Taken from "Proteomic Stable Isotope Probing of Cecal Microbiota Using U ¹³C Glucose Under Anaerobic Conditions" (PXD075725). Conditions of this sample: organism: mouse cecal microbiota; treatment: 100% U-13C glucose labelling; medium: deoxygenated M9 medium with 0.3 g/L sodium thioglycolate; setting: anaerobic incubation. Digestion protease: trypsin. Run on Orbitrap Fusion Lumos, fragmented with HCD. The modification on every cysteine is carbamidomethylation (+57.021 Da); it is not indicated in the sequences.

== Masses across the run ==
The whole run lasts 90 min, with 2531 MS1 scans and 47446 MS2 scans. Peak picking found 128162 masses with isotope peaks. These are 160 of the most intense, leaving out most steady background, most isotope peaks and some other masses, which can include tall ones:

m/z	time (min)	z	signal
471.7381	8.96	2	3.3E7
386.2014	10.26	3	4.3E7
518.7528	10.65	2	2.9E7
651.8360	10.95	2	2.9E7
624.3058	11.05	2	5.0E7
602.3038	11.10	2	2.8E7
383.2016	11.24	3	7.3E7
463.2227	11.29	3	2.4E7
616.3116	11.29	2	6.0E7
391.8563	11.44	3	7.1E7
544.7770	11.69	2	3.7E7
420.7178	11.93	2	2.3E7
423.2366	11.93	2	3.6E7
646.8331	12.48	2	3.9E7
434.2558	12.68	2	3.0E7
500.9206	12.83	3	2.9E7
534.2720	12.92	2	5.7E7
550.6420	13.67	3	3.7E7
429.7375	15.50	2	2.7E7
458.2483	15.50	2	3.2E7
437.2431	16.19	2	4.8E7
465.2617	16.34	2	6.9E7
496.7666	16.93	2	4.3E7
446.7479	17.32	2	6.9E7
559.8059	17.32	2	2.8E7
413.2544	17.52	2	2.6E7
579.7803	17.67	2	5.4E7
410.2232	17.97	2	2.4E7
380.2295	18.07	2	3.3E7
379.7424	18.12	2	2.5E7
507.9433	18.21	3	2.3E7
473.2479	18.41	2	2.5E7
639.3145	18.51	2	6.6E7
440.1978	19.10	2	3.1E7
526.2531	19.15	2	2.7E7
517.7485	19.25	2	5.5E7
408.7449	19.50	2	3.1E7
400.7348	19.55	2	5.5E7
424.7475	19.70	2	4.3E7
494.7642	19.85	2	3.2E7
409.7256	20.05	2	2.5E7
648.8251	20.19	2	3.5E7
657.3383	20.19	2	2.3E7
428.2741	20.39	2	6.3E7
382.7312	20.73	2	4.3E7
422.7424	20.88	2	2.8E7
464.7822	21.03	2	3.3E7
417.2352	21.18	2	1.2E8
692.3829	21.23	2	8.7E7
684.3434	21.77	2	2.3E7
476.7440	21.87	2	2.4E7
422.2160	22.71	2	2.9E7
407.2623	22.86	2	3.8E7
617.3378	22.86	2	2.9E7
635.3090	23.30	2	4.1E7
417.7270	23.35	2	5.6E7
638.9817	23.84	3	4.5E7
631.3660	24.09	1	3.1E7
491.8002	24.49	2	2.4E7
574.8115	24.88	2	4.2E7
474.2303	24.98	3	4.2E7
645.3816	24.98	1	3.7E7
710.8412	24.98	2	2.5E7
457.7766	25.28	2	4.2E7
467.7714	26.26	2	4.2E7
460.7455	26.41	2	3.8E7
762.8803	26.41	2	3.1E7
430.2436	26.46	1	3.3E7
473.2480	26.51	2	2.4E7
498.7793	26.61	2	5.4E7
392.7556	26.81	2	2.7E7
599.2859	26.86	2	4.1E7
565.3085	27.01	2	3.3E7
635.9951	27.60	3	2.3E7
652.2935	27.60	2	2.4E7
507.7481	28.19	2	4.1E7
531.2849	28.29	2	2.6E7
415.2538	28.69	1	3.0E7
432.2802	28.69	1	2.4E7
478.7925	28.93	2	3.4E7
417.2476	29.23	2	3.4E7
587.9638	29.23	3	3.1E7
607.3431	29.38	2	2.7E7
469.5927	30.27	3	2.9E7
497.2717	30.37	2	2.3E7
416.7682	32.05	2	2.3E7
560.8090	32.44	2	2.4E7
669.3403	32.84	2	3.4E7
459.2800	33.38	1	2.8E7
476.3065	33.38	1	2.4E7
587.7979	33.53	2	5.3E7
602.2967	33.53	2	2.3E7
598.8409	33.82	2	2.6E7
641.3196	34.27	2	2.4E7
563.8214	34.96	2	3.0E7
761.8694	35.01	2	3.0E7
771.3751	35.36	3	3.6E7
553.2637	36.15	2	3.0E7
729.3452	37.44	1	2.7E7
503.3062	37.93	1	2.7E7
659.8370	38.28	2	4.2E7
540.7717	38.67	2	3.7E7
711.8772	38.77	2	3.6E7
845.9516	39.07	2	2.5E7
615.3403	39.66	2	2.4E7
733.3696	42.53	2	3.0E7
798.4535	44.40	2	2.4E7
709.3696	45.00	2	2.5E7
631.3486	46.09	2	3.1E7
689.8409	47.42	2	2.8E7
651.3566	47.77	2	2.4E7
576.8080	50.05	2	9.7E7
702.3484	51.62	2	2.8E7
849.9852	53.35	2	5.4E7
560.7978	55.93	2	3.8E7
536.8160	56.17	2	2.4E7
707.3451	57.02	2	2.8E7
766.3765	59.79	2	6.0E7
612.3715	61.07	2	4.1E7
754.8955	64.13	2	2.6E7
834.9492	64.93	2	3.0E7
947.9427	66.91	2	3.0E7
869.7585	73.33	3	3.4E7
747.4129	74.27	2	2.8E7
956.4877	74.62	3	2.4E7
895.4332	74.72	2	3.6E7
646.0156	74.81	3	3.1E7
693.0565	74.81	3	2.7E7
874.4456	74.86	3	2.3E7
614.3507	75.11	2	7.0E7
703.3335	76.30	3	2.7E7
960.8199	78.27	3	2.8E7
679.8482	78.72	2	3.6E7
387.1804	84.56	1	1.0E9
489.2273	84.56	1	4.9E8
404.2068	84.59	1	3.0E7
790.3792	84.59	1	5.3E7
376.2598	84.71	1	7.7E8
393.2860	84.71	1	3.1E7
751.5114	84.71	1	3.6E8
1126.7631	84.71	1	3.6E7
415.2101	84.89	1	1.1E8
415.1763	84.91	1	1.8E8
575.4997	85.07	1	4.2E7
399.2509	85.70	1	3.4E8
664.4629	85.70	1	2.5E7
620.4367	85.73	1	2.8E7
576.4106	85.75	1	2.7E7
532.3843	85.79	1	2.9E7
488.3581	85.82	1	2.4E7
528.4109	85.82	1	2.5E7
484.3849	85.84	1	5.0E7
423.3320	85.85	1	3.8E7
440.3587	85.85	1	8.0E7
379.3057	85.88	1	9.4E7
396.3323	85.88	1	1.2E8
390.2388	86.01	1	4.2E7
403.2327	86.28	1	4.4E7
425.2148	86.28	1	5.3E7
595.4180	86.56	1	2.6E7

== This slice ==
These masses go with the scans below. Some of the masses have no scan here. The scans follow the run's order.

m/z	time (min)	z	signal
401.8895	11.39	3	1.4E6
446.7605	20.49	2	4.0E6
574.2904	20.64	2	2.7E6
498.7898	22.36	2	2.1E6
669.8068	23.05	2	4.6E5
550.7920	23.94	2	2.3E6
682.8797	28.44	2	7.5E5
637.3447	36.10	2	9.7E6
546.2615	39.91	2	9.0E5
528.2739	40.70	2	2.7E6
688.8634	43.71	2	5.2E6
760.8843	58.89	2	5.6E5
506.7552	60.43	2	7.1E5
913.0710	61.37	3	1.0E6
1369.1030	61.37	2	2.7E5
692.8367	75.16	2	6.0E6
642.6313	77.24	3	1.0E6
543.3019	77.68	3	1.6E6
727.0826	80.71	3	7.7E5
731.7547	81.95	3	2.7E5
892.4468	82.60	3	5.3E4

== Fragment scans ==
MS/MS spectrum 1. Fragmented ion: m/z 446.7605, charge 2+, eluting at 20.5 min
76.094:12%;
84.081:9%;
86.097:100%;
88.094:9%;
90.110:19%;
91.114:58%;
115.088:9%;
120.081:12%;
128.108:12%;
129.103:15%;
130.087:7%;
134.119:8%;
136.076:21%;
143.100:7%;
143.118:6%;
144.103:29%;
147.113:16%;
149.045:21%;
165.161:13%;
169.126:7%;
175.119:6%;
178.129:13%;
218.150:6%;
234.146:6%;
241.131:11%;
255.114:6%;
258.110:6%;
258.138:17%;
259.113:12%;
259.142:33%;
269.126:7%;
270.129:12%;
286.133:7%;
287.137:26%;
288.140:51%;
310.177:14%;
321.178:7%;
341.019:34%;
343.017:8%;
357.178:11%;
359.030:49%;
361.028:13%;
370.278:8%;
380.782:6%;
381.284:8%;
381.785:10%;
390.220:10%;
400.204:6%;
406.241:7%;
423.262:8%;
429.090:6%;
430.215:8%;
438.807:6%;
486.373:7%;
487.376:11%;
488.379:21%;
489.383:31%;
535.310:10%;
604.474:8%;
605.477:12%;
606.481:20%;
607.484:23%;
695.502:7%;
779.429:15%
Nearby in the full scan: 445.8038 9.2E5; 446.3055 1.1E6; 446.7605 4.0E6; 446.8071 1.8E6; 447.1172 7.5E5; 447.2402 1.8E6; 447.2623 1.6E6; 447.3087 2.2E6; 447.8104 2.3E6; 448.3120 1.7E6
Annotated peaks: 86.097 immonium L/I; 136.076 immonium Y; 147.113 y(1); 779.429 y(6); 129.103 y(1)-H2O; 310.177 y(2); 357.178 b(3); 390.220 y(6)²⁺; 84.081 immonium K-NH3; 423.262 y(3); 130.087 y(1)-NH3
Call: LNELIYK - high, 85%; else LVEAGLYK - very low, 5%
The evidence is split between these peptides.

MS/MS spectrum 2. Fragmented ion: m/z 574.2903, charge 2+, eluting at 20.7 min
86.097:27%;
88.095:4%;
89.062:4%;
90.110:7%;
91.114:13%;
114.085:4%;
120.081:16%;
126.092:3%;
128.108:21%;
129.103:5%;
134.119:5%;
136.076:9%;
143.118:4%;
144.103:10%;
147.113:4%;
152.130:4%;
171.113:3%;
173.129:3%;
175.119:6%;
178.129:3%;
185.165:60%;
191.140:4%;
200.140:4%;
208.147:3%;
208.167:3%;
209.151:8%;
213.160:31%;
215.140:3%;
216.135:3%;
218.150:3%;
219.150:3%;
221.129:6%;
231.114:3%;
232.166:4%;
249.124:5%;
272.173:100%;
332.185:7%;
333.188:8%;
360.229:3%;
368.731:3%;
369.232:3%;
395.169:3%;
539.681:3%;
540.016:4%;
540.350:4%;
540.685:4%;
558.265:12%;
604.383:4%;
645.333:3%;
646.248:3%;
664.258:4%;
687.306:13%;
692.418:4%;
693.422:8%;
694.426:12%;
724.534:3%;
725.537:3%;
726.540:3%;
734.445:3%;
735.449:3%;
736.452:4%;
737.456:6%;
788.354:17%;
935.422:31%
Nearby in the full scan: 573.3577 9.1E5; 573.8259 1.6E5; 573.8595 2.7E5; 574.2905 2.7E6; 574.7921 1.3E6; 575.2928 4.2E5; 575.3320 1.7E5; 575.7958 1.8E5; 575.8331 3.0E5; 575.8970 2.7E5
Annotated peaks: 272.173 y(2); 185.165 a(2); 213.160 b(2); 935.422 y(8); 86.097 immonium L/I; 788.354 y(7); 120.081 immonium F; 687.306 y(6); 558.265 y(5); 175.119 y(1); 221.129 internal FT-CO; 249.124 internal FT; 360.229 b(3); 231.114 internal FT-H2O
Call: IVFTEGNDPR - very high, 99%

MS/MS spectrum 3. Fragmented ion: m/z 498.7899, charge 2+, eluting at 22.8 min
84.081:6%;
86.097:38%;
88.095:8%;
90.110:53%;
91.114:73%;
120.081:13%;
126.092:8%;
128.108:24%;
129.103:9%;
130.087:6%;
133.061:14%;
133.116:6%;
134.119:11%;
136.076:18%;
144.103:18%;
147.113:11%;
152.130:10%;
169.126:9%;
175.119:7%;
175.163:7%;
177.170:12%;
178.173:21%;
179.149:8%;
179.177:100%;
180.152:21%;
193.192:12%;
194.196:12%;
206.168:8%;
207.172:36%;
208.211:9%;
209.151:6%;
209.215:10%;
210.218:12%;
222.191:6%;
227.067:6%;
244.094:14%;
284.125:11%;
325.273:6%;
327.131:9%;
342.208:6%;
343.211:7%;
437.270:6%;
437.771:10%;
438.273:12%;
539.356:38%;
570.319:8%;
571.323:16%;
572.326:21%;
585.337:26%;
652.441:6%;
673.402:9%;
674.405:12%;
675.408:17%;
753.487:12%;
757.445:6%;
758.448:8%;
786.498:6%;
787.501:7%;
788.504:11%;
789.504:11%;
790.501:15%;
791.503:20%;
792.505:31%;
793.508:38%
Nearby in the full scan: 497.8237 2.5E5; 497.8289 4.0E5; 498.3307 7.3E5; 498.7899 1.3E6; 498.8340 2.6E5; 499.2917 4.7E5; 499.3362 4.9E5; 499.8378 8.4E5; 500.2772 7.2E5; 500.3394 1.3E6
Annotated peaks: 86.097 immonium L/I; 539.356 y(5); 244.094 b(2); 753.487 y(7); 147.113 y(1); 129.103 y(1)-H2O; 327.131 b(3)-H2O; 227.067 b(2)-NH3; 84.081 immonium K-NH3; 652.441 y(6); 130.087 y(1)-NH3
Call: DQTLPPVVK - high, 90%

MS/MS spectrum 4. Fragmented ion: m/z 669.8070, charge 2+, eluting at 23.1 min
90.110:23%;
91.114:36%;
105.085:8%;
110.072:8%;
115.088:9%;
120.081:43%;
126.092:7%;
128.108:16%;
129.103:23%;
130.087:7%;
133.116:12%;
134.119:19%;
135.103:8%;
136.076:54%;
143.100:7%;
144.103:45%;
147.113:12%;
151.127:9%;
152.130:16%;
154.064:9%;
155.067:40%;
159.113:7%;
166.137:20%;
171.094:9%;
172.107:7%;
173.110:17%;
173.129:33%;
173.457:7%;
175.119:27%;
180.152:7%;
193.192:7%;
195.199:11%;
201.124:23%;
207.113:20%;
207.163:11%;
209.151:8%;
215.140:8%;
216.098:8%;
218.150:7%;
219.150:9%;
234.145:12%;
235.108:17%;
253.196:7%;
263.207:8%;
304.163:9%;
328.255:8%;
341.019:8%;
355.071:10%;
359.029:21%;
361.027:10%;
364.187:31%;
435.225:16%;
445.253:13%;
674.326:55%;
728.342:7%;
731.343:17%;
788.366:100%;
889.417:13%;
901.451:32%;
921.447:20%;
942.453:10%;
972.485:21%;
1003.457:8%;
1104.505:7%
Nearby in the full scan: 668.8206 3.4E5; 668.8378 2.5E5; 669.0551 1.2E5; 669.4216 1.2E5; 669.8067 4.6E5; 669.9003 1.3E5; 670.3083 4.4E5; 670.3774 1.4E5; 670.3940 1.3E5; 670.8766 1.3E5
Annotated peaks: 788.366 y(6); 674.326 y(5); 120.081 immonium F; 175.119 y(1); 207.113 a(2); 235.108 b(2); 889.417 y(7); 304.163 y(2); 1003.457 y(8); 1104.505 y(9)
Call: FSTNTNPSWER - very high, 99%

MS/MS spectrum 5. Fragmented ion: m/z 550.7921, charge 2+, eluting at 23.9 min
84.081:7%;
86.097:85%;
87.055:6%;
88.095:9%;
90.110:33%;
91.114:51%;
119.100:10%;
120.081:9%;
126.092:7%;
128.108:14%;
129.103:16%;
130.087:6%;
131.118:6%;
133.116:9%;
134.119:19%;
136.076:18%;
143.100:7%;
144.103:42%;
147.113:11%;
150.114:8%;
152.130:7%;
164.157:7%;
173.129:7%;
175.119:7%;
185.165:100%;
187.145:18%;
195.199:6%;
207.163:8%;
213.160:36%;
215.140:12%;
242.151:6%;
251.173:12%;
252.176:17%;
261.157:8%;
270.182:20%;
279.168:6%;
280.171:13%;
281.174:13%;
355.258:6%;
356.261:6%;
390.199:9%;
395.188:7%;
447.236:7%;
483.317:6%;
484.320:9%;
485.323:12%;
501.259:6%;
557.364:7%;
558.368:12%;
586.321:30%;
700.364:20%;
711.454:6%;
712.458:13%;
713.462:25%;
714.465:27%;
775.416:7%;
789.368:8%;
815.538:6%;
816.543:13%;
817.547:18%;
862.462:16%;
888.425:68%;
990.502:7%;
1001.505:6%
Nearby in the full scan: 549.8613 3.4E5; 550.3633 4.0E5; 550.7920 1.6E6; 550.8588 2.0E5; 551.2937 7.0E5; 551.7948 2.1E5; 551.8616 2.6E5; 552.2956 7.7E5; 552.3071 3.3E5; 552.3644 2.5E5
Annotated peaks: 185.165 a(2); 86.097 immonium L/I; 888.425 y(9); 213.160 b(2); 586.321 y(6); 270.182 b(3); 700.364 y(7); 129.103 y(1)-H2O; 147.113 y(1); 390.199 y(4); 261.157 y(3); 84.081 immonium K-NH3; 1001.505 y(10); 87.055 immonium N; 130.087 y(1)-NH3; 501.259 y(10)²⁺
Call: VLGMNPVEGGK - very high, 99%

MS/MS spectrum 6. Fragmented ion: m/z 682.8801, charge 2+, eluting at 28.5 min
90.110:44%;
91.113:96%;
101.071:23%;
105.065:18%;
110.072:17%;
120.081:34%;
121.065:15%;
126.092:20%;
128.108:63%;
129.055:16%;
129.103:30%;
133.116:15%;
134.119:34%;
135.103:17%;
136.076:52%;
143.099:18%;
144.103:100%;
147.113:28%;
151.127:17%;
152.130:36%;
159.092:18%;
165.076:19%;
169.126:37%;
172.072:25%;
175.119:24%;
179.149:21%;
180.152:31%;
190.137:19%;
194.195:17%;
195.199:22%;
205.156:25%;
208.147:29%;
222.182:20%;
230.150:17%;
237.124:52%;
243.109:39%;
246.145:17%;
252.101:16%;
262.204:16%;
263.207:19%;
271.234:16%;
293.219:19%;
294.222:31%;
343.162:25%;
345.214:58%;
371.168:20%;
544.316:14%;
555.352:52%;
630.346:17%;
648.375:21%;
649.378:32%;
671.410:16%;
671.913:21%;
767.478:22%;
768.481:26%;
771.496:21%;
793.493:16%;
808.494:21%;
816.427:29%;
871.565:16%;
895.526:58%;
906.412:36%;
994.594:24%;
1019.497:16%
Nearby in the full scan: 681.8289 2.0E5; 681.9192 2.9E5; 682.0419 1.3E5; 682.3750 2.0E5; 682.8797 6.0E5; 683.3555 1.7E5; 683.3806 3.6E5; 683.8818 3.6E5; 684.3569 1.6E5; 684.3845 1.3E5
Annotated peaks: 345.214 y(3); 895.526 y(9); 555.352 y(5); 243.109 b(3); 129.103 y(1)-H2O; 147.113 y(1); 172.072 b(2); 994.594 y(10); 101.071 immonium Q; 808.494 y(8); 371.168 b(4); 230.150 y(2)-H2O
Call: NGAQVSGPVPLPTK - very high, 99%

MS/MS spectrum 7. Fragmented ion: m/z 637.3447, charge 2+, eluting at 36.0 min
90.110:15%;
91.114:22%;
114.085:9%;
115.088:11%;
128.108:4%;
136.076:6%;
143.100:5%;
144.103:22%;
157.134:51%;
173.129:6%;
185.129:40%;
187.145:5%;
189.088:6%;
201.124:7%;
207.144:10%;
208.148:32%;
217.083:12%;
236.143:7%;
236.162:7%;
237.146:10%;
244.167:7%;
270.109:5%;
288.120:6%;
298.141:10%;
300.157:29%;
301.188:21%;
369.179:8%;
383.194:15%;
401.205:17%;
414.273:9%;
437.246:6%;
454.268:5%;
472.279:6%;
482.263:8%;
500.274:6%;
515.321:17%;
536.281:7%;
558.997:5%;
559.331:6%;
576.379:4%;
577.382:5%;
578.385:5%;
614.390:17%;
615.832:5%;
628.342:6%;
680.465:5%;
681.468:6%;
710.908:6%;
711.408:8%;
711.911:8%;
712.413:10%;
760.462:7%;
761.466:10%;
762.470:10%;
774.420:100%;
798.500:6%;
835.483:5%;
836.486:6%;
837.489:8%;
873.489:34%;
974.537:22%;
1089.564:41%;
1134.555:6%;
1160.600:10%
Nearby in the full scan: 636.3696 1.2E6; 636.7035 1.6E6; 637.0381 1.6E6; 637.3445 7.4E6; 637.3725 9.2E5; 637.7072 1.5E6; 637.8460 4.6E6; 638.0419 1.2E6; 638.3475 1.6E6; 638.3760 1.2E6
Annotated peaks: 774.420 y(7); 157.134 a(2); 1089.564 y(10); 185.129 b(2); 873.489 y(8); 300.157 b(3); 974.537 y(9); 301.188 y(3); 401.205 b(4); 614.390 y(6); 515.321 y(5); 383.194 b(4)-H2O; 217.083 internal DT; 1160.600 y(11); 414.273 y(4); 482.263 b(5)-H2O; 201.124 internal TV; 536.281 y(10)-H2O²⁺; 244.167 y(2); 189.088 internal DT-CO; 437.246 y(8)²⁺; 628.342 p-H2O²⁺; 288.120 internal ADT; 472.279 a(5); 173.129 internal TV-CO; 500.274 b(5); 270.109 internal ADT-H2O
Call: LADTVCVTLGPK - very high, 99%

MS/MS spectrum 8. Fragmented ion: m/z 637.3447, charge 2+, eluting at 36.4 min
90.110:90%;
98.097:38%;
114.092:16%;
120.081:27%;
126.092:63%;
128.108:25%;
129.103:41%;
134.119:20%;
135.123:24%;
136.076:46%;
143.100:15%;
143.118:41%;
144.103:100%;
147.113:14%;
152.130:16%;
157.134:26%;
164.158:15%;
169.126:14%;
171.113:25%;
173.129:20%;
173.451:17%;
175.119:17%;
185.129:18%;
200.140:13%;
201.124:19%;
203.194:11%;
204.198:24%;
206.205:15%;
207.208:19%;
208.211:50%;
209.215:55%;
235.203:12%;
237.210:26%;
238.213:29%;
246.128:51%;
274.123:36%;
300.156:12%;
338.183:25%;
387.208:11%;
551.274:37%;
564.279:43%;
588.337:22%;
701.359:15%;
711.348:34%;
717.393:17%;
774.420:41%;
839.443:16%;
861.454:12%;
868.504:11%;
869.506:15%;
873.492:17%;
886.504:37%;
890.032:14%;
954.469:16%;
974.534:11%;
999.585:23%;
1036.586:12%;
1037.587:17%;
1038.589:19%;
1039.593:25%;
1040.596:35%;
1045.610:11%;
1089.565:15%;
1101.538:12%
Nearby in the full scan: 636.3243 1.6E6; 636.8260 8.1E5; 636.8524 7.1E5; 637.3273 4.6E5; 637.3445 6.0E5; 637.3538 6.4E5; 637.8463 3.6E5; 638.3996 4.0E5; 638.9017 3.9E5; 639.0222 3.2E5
Same precursor as scan 7 and at about the same time. The peaks in common include scan 7's b(2), b(3), y(7), y(8), y(9) and y(10).
Annotated peaks: 774.420 y(7); 129.103 y(1)-H2O; 157.134 a(2); 185.129 b(2); 873.492 y(8); 1089.565 y(10); 147.113 y(1); 300.156 b(3); 974.534 y(9)
Call: LADTVCVTLGPK - high, 90%
Apparently also in the isolation window: AVFDKFPEYR, 2+, precursor 636.32. Ions: 171.113 b(2); 175.119 y(1); 338.183 y(2); 564.279 y(4); 711.348 y(5); 839.443 y(6); 954.469 y(7); 1101.538 y(8)

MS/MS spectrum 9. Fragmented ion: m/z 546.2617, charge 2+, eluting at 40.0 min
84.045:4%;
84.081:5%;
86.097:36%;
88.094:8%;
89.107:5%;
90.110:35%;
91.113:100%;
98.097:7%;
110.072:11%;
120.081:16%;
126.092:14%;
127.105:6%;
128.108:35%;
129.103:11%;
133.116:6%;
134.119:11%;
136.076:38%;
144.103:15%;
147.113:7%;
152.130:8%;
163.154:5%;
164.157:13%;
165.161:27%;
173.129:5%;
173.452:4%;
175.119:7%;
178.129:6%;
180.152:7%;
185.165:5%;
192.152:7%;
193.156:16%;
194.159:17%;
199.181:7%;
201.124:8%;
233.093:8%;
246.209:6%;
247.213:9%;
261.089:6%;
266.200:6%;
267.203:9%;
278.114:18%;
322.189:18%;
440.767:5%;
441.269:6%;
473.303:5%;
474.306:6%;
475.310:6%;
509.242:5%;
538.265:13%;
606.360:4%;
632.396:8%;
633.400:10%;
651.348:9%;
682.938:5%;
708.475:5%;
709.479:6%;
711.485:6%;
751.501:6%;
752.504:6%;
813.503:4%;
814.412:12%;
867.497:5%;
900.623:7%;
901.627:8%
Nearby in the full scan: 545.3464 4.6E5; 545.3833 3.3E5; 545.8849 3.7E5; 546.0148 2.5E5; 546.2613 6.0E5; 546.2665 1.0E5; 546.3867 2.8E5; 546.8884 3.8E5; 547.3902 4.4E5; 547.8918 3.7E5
Annotated peaks: 136.076 immonium Y; 86.097 immonium L/I; 278.114 b(2); 322.189 y(2); 120.081 immonium F; 538.265 y(4); 814.412 y(6); 651.348 y(5); 175.119 y(1); 261.089 b(2)-NH3
Call: NYYLDTFR - moderate, 75%

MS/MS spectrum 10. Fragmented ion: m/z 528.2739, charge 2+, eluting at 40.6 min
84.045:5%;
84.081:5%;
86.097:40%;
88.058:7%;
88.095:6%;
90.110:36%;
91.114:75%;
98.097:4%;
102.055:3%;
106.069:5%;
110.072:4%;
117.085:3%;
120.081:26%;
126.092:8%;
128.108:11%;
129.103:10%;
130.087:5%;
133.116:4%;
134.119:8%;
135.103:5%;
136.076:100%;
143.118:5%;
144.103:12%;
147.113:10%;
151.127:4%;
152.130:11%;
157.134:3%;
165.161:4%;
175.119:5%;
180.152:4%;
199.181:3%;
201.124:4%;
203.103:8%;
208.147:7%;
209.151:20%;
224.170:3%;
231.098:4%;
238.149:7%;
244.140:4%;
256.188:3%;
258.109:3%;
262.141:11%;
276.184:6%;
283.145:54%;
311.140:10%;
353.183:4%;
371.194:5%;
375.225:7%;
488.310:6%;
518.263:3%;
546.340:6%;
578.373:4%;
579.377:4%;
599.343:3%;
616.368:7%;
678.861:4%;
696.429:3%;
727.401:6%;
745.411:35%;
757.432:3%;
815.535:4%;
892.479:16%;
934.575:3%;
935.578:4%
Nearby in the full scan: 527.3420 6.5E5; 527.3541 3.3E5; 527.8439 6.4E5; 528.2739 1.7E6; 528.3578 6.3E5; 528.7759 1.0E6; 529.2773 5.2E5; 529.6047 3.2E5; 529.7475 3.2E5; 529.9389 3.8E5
Annotated peaks: 136.076 immonium Y; 283.145 a(2); 86.097 immonium L/I; 745.411 y(6); 120.081 immonium F; 892.479 y(7); 262.141 y(2); 147.113 y(1); 129.103 y(1)-H2O; 311.140 b(2); 616.368 y(5); 375.225 y(3); 727.401 y(6)-H2O; 488.310 y(4); 84.081 immonium K-NH3; 84.045 immonium E-H2O; 130.087 y(1)-NH3; 371.194 internal EQL; 353.183 internal EQL-H2O; 599.343 y(5)-NH3; 258.109 internal EQ; 518.263 internal FEQL; 102.055 immonium E
Call: YFEQLIDK - very high, 99%

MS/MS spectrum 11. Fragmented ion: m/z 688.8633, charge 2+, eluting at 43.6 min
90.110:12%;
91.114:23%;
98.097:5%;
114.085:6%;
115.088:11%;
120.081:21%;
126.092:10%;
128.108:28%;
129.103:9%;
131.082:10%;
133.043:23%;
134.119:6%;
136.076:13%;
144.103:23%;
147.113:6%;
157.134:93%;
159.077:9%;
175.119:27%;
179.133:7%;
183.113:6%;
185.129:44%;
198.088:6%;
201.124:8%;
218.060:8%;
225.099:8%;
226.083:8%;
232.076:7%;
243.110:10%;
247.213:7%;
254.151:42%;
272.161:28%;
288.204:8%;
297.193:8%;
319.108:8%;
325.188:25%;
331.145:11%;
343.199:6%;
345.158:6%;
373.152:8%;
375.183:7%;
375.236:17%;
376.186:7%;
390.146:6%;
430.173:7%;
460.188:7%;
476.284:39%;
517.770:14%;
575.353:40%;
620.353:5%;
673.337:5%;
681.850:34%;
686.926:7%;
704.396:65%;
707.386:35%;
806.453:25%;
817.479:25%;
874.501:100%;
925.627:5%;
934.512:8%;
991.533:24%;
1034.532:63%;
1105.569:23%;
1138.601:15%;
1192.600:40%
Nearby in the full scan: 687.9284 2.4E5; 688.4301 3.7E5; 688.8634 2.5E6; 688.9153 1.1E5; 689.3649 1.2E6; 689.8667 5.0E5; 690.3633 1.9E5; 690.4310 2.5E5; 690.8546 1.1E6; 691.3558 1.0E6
Annotated peaks: 874.501 y(8); 157.134 a(2); 704.396 y(6); 1034.532 y(9); 185.129 b(2); 254.151 b(3)-H2O; 575.353 y(5); 1192.600 y(11); 476.284 y(4); 272.161 b(3); 175.119 y(1); 325.188 b(4)-H2O; 817.479 y(7); 1105.569 y(10); 133.043 immonium C(cam); 375.236 y(3); 517.770 y(9)²⁺; 331.145 internal CGL; 131.082 internal SA-CO; 159.077 internal SA; 288.204 y(2); 319.108 internal SAC; 218.060 internal CG; 201.124 internal LS; 232.076 internal AC; 460.188 internal CGLE; 183.113 internal LS-H2O; 343.199 b(4); 673.337 b(7)
Call: ALSACGLEVTSIR - very high, 99%

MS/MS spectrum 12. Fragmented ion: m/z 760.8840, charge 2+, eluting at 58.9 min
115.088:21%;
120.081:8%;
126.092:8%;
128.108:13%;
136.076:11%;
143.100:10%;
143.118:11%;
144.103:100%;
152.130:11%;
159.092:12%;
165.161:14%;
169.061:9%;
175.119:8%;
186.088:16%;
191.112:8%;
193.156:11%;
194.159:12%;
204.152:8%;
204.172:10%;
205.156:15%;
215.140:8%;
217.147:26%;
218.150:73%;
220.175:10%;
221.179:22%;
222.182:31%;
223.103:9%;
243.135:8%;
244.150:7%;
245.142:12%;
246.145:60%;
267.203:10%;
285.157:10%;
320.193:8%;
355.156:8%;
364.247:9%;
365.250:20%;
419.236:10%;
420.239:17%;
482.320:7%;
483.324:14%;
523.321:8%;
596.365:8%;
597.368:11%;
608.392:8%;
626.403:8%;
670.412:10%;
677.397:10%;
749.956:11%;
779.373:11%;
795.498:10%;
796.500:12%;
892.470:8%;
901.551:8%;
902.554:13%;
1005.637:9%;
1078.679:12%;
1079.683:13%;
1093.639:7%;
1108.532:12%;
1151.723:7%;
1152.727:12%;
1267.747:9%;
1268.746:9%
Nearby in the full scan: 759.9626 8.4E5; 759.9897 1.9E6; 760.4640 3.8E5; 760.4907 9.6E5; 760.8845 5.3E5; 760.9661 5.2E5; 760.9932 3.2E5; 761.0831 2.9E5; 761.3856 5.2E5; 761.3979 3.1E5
Annotated peaks: 1108.532 y(9); 143.118 a(2); 779.373 y(6); 175.119 y(1); 892.470 y(7)
Call: GILETDLTCIETR - high, 90%

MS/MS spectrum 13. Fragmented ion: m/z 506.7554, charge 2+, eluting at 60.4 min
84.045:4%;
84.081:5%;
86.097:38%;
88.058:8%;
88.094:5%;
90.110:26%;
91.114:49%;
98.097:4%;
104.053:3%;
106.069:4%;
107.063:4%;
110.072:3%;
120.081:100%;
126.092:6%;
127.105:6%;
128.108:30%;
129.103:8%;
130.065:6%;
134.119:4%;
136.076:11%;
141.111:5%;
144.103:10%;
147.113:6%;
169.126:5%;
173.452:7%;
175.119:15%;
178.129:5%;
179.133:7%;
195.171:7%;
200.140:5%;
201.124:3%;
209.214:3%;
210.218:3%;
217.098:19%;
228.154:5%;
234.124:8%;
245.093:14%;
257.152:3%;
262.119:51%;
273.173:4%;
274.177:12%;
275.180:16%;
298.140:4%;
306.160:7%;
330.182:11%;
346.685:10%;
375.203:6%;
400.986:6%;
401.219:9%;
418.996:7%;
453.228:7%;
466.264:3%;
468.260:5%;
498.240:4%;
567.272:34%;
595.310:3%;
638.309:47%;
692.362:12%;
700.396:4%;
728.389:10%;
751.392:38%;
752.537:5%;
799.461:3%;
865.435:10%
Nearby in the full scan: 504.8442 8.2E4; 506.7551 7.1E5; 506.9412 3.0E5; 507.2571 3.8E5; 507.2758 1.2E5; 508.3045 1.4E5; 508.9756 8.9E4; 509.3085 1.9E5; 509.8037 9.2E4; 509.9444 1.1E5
Annotated peaks: 120.081 immonium F; 262.119 b(2); 638.309 y(5); 86.097 immonium L/I; 751.392 y(6); 567.272 y(4); 175.119 y(1); 245.093 b(2)-NH3; 865.435 y(7); 234.124 a(2); 453.228 y(3); 306.160 y(2); 375.203 b(3); 498.240 p-NH3²⁺; 104.053 immonium M
Call: FNLANFMR - very high, 99%

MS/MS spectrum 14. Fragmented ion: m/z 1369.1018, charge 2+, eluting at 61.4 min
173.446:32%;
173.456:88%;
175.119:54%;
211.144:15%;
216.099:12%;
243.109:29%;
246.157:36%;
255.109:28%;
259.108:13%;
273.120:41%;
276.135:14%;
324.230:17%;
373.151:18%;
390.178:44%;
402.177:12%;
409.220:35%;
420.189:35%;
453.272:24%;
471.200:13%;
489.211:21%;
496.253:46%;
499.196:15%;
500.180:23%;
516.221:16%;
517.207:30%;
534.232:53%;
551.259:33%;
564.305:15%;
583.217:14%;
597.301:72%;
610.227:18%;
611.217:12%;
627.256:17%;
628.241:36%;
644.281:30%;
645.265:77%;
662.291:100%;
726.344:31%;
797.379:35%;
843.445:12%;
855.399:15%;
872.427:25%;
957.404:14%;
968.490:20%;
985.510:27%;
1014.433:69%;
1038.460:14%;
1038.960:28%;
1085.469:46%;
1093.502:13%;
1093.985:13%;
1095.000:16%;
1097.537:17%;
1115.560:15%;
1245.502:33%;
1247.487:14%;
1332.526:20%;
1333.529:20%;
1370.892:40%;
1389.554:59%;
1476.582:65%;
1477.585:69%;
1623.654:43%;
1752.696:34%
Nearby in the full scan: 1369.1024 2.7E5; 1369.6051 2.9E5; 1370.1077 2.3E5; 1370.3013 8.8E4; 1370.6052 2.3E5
Annotated peaks: 662.291 b(6); 645.265 b(6)-NH3; 597.301 y(5); 1477.585 y(14) isotope; 1014.433 y(9); 1476.582 y(14); 1389.554 y(13); 175.119 y(1); 534.232 b(5); 1085.469 y(10); 496.253 y(4); 390.178 internal QFN; 1623.654 y(15); 273.120 b(3); 246.157 y(2); 409.220 y(3); 797.379 y(7); 420.189 b(4); 1752.696 y(16); 1245.502 y(11); 726.344 y(6); 517.207 b(5)-NH3; 644.281 b(6)-H2O; 243.109 internal NQ; 1038.960 y(19)²⁺ isotope; 255.109 b(3)-H2O; 985.510 b(9); 872.427 b(8); 453.272 internal PLLE; 1333.529 y(12) isotope; 1332.526 y(12); 968.490 b(9)-NH3; 324.230 internal PLL; 1097.537 b(10)-NH3; 516.221 b(5)-H2O; 855.399 b(8)-NH3; 211.144 internal PL; 276.135 internal QF; 1038.460 y(19)²⁺; 957.404 y(8); 1093.985 y(20)-NH3²⁺; 216.099 internal SQ; 402.177 b(4)-H2O
Call: GSQFNQPLLEFSGSCAGCAETSYAR - very high, 99%

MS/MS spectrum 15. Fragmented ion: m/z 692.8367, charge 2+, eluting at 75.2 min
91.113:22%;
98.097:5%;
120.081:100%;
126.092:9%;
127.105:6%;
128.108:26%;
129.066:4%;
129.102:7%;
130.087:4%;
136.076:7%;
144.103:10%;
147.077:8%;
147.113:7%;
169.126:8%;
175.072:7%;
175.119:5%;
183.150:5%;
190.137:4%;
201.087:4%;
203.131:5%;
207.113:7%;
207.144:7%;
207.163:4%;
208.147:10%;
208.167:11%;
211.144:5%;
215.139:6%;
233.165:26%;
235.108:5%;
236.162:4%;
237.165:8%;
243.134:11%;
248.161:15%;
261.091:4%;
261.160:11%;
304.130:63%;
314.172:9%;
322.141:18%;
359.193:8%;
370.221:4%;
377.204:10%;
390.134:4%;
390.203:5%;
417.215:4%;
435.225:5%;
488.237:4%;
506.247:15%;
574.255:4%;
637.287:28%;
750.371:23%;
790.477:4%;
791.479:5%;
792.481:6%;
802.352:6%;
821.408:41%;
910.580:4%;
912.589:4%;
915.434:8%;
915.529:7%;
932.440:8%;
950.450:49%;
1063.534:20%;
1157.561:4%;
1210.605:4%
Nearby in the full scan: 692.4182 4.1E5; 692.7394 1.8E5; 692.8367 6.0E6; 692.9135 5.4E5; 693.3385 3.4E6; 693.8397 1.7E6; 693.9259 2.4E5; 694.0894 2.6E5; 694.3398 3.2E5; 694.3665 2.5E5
Annotated peaks: 120.081 immonium F; 304.130 b(3)-H2O; 950.450 y(8); 821.408 y(7); 637.287 y(5); 233.165 internal FL-CO; 750.371 y(6); 1063.534 y(9); 322.141 b(3); 506.247 y(4); 248.161 y(2); 261.160 internal FL; 243.134 internal LE; 377.204 y(3); 314.172 internal LEA; 147.077 a(2); 932.440 y(8)-H2O; 359.193 y(3)-H2O; 175.072 b(2); 207.113 internal SF-CO; 129.102 y(1)-H2O; 147.113 y(1); 215.139 internal LE-CO; 435.225 b(4); 390.203 internal FLE; 235.108 internal SF; 390.134 internal MEE; 1210.605 y(10); 261.091 internal ME; 201.087 internal EA; 488.237 y(4)-H2O; 130.087 y(1)-NH3; 417.215 b(4)-H2O
Call: SSFLEAIMEETK - very high, 99%

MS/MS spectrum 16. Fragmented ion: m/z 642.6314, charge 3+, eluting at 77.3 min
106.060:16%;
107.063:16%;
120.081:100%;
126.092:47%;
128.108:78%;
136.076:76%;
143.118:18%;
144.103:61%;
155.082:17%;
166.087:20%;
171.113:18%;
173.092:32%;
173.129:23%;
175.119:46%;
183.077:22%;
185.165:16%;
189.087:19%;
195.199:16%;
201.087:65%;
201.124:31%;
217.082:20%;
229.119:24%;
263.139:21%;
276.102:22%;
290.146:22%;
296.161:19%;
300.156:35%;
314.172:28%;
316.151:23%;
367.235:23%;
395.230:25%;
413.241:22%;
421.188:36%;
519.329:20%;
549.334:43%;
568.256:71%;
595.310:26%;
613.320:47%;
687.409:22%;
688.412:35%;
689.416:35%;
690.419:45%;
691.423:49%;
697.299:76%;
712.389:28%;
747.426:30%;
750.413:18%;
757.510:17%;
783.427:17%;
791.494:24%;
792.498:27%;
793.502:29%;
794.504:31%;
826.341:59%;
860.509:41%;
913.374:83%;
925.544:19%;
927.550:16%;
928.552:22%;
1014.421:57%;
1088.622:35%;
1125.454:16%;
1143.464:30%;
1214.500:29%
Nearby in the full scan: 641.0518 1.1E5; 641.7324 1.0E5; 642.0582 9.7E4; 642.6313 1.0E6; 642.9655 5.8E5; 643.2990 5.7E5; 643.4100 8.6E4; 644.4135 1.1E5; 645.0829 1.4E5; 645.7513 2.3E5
Annotated peaks: 120.081 immonium F; 913.374 y(7); 697.299 y(5); 568.256 y(4); 201.087 b(2); 826.341 y(6); 1014.421 y(8); 613.320 b(6); 175.119 y(1); 421.188 y(3); 300.156 internal VEA; 173.092 a(2); 201.124 internal VE-CO; 1143.464 y(9); 1214.500 y(10); 314.172 b(3); 712.389 b(7); 595.310 b(6)-H2O; 395.230 b(4)-H2O; 229.119 internal VE; 413.241 b(4); 183.077 b(2)-H2O; 290.146 y(2); 217.082 internal SE; 296.161 b(3)-H2O; 189.087 internal TS; 171.113 internal AV; 143.118 internal AV-CO; 783.427 b(8); 1125.454 y(9)-H2O
Call: EALVEAVAETSEEFMDR - very high, 99%

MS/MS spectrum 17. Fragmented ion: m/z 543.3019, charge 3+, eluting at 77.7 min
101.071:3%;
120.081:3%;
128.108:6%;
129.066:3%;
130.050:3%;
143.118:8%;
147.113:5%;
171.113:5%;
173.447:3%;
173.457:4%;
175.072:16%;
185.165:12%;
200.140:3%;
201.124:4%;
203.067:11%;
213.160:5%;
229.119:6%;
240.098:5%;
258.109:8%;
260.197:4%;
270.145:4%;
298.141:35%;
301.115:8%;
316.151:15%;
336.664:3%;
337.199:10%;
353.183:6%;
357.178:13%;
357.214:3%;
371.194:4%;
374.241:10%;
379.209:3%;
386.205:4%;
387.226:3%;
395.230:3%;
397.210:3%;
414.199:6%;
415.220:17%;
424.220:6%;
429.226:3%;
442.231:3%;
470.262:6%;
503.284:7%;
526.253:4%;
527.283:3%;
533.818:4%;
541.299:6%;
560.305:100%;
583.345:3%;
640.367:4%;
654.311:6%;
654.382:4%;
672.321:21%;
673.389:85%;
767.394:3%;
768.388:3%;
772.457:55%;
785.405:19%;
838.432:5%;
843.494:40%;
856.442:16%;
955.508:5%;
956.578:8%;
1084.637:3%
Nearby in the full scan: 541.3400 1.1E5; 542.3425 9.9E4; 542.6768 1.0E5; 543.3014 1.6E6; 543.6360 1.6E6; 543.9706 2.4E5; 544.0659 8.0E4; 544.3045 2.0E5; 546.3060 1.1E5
Annotated peaks: 560.305 y(5); 673.389 y(6); 772.457 y(7); 843.494 y(8); 298.141 b(3)-H2O; 672.321 b(6); 785.405 b(7); 415.220 b(4); 175.072 a(2); 856.442 b(8); 316.151 b(3); 357.178 internal VEQ; 185.165 internal LV-CO; 203.067 b(2); 337.199 y(6)²⁺; 374.241 y(3); 258.109 internal EQ; 143.118 internal AV-CO; 301.115 internal GEN; 956.578 y(9); 503.284 y(4); 470.262 internal LVEQ; 414.199 internal IGEN; 353.183 internal EQI-H2O; 229.119 internal VE; 654.311 b(6)-H2O; 240.098 internal EQ-H2O; 147.113 y(1); 838.432 b(8)-H2O; 213.160 internal LV; 955.508 b(9); 171.113 internal AV; 526.253 b(5)-H2O; 201.124 internal SL; 533.818 y(10)-H2O²⁺; 260.197 y(2); 371.194 internal EQI; 442.231 internal EQIA; 101.071 immonium Q; 767.394 b(7)-H2O; 387.226 a(4); 397.210 b(4)-H2O; 357.214 y(3)-NH3; 1084.637 y(10)
Call: DSLVEQIAVIGENLK - very high, 99%

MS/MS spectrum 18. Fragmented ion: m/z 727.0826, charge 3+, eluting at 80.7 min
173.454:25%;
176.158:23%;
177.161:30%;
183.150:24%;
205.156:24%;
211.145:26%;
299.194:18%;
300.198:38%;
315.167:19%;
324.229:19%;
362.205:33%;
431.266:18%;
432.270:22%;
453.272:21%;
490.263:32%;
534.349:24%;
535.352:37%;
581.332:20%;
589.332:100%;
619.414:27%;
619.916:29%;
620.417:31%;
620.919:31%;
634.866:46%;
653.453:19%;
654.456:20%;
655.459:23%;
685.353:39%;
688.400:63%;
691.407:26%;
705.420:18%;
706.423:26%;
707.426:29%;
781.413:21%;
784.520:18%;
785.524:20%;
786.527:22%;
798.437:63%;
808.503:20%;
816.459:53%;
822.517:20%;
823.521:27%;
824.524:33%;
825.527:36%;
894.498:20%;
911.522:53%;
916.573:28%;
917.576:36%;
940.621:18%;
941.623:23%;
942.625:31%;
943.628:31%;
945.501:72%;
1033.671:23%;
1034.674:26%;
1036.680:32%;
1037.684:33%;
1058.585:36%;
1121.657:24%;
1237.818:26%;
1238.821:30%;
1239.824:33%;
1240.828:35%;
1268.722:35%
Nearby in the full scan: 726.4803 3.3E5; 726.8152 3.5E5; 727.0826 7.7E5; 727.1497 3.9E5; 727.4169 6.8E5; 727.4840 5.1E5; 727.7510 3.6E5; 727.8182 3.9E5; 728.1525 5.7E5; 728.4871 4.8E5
Annotated peaks: 589.332 y(6); 798.437 b(7); 911.522 b(8); 634.866 y(12)²⁺; 685.353 b(6); 1268.722 y(12); 362.205 y(4); 490.263 y(5); 691.407 y(13)²⁺; 453.272 internal EILP; 781.413 b(7)-NH3; 894.498 b(8)-NH3; 315.167 b(3); 324.229 internal ILP
Call: ISNIQEILPVLEQIVQSGAK - high, 85%

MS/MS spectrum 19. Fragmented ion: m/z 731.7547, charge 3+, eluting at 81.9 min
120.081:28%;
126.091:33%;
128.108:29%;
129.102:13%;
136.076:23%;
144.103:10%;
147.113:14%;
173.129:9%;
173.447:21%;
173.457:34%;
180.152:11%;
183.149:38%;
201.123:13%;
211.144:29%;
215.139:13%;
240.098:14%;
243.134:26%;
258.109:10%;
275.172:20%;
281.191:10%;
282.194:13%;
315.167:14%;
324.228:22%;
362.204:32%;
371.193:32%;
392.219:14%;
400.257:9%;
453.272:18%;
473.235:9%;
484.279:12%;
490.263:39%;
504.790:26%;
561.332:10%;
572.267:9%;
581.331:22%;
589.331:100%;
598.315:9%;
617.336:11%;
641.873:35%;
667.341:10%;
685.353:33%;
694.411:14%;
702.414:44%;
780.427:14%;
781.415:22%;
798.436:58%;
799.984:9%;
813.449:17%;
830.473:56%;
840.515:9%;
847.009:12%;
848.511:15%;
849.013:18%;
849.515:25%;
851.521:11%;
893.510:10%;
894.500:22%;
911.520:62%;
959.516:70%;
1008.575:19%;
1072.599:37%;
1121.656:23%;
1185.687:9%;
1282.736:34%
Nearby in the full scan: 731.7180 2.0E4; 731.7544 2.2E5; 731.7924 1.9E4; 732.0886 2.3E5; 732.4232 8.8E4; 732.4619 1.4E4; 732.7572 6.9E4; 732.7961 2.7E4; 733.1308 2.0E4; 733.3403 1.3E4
Annotated peaks: nothing assigned
Call: unidentified

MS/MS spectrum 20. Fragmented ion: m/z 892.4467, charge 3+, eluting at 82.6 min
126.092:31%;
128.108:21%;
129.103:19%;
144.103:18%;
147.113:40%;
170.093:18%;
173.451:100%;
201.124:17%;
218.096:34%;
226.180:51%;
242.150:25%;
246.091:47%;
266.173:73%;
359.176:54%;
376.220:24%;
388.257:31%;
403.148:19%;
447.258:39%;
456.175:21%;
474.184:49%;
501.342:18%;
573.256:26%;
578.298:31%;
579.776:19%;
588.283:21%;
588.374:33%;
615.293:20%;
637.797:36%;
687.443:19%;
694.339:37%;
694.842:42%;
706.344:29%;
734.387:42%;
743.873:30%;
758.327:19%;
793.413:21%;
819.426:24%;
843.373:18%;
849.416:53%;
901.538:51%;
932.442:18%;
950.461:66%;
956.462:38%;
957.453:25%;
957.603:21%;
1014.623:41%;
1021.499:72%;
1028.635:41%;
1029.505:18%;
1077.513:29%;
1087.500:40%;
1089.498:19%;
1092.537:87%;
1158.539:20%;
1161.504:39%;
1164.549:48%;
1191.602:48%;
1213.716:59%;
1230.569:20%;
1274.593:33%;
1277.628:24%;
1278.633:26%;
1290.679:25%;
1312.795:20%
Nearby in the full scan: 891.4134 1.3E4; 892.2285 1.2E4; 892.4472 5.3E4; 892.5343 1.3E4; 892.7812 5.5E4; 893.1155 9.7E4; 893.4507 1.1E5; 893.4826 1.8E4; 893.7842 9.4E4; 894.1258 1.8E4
Annotated peaks: 901.538 y(8); 1014.623 y(9); 1087.500 b(10); 147.113 y(1); 956.462 b(9); 588.374 y(5); 388.257 y(3); 1158.539 b(11); 687.443 y(6); 129.103 y(1)-H2O; 501.342 y(4); 843.373 b(8)
Call: APSPMEMVLMAAGGCSAIDVVSILQK - high, 90%
Apparently also in the isolation window: NMITGAAQMDGAILVVAATDGVMAQTK, 3+, precursor 893.12. Ions: 246.091 b(2); 359.176 b(3); 376.220 y(3); 447.258 y(4); 578.298 y(5); 588.283 b(6); 734.387 y(7); 849.416 y(8); 950.461 y(9); 1021.499 y(10); 1092.537 y(11); 1161.504 b(12); 1191.602 y(12); 1274.593 b(13); 1290.679 y(13)

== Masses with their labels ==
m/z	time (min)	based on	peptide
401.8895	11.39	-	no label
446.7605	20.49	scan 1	LNELIYK
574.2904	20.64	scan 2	IVFTEGNDPR
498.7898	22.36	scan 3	DQTLPPVVK
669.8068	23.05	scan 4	FSTNTNPSWER
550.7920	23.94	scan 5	VLGMNPVEGGK
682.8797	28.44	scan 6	NGAQVSGPVPLPTK
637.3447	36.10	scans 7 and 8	LADTVCVTLGPK
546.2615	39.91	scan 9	NYYLDTFR (uncertain)
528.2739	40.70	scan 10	YFEQLIDK
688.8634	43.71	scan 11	ALSACGLEVTSIR
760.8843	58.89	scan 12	GILETDLTCIETR
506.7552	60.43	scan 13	FNLANFMR
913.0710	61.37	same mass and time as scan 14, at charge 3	GSQFNQPLLEFSGSCAGCAETSYAR
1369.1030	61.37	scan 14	GSQFNQPLLEFSGSCAGCAETSYAR
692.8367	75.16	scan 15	SSFLEAIMEETK
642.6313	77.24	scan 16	EALVEAVAETSEEFMDR
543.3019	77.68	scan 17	DSLVEQIAVIGENLK
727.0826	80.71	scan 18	ISNIQEILPVLEQIVQSGAK
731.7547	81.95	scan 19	no label
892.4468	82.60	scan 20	APSPMEMVLMAAGGCSAIDVVSILQK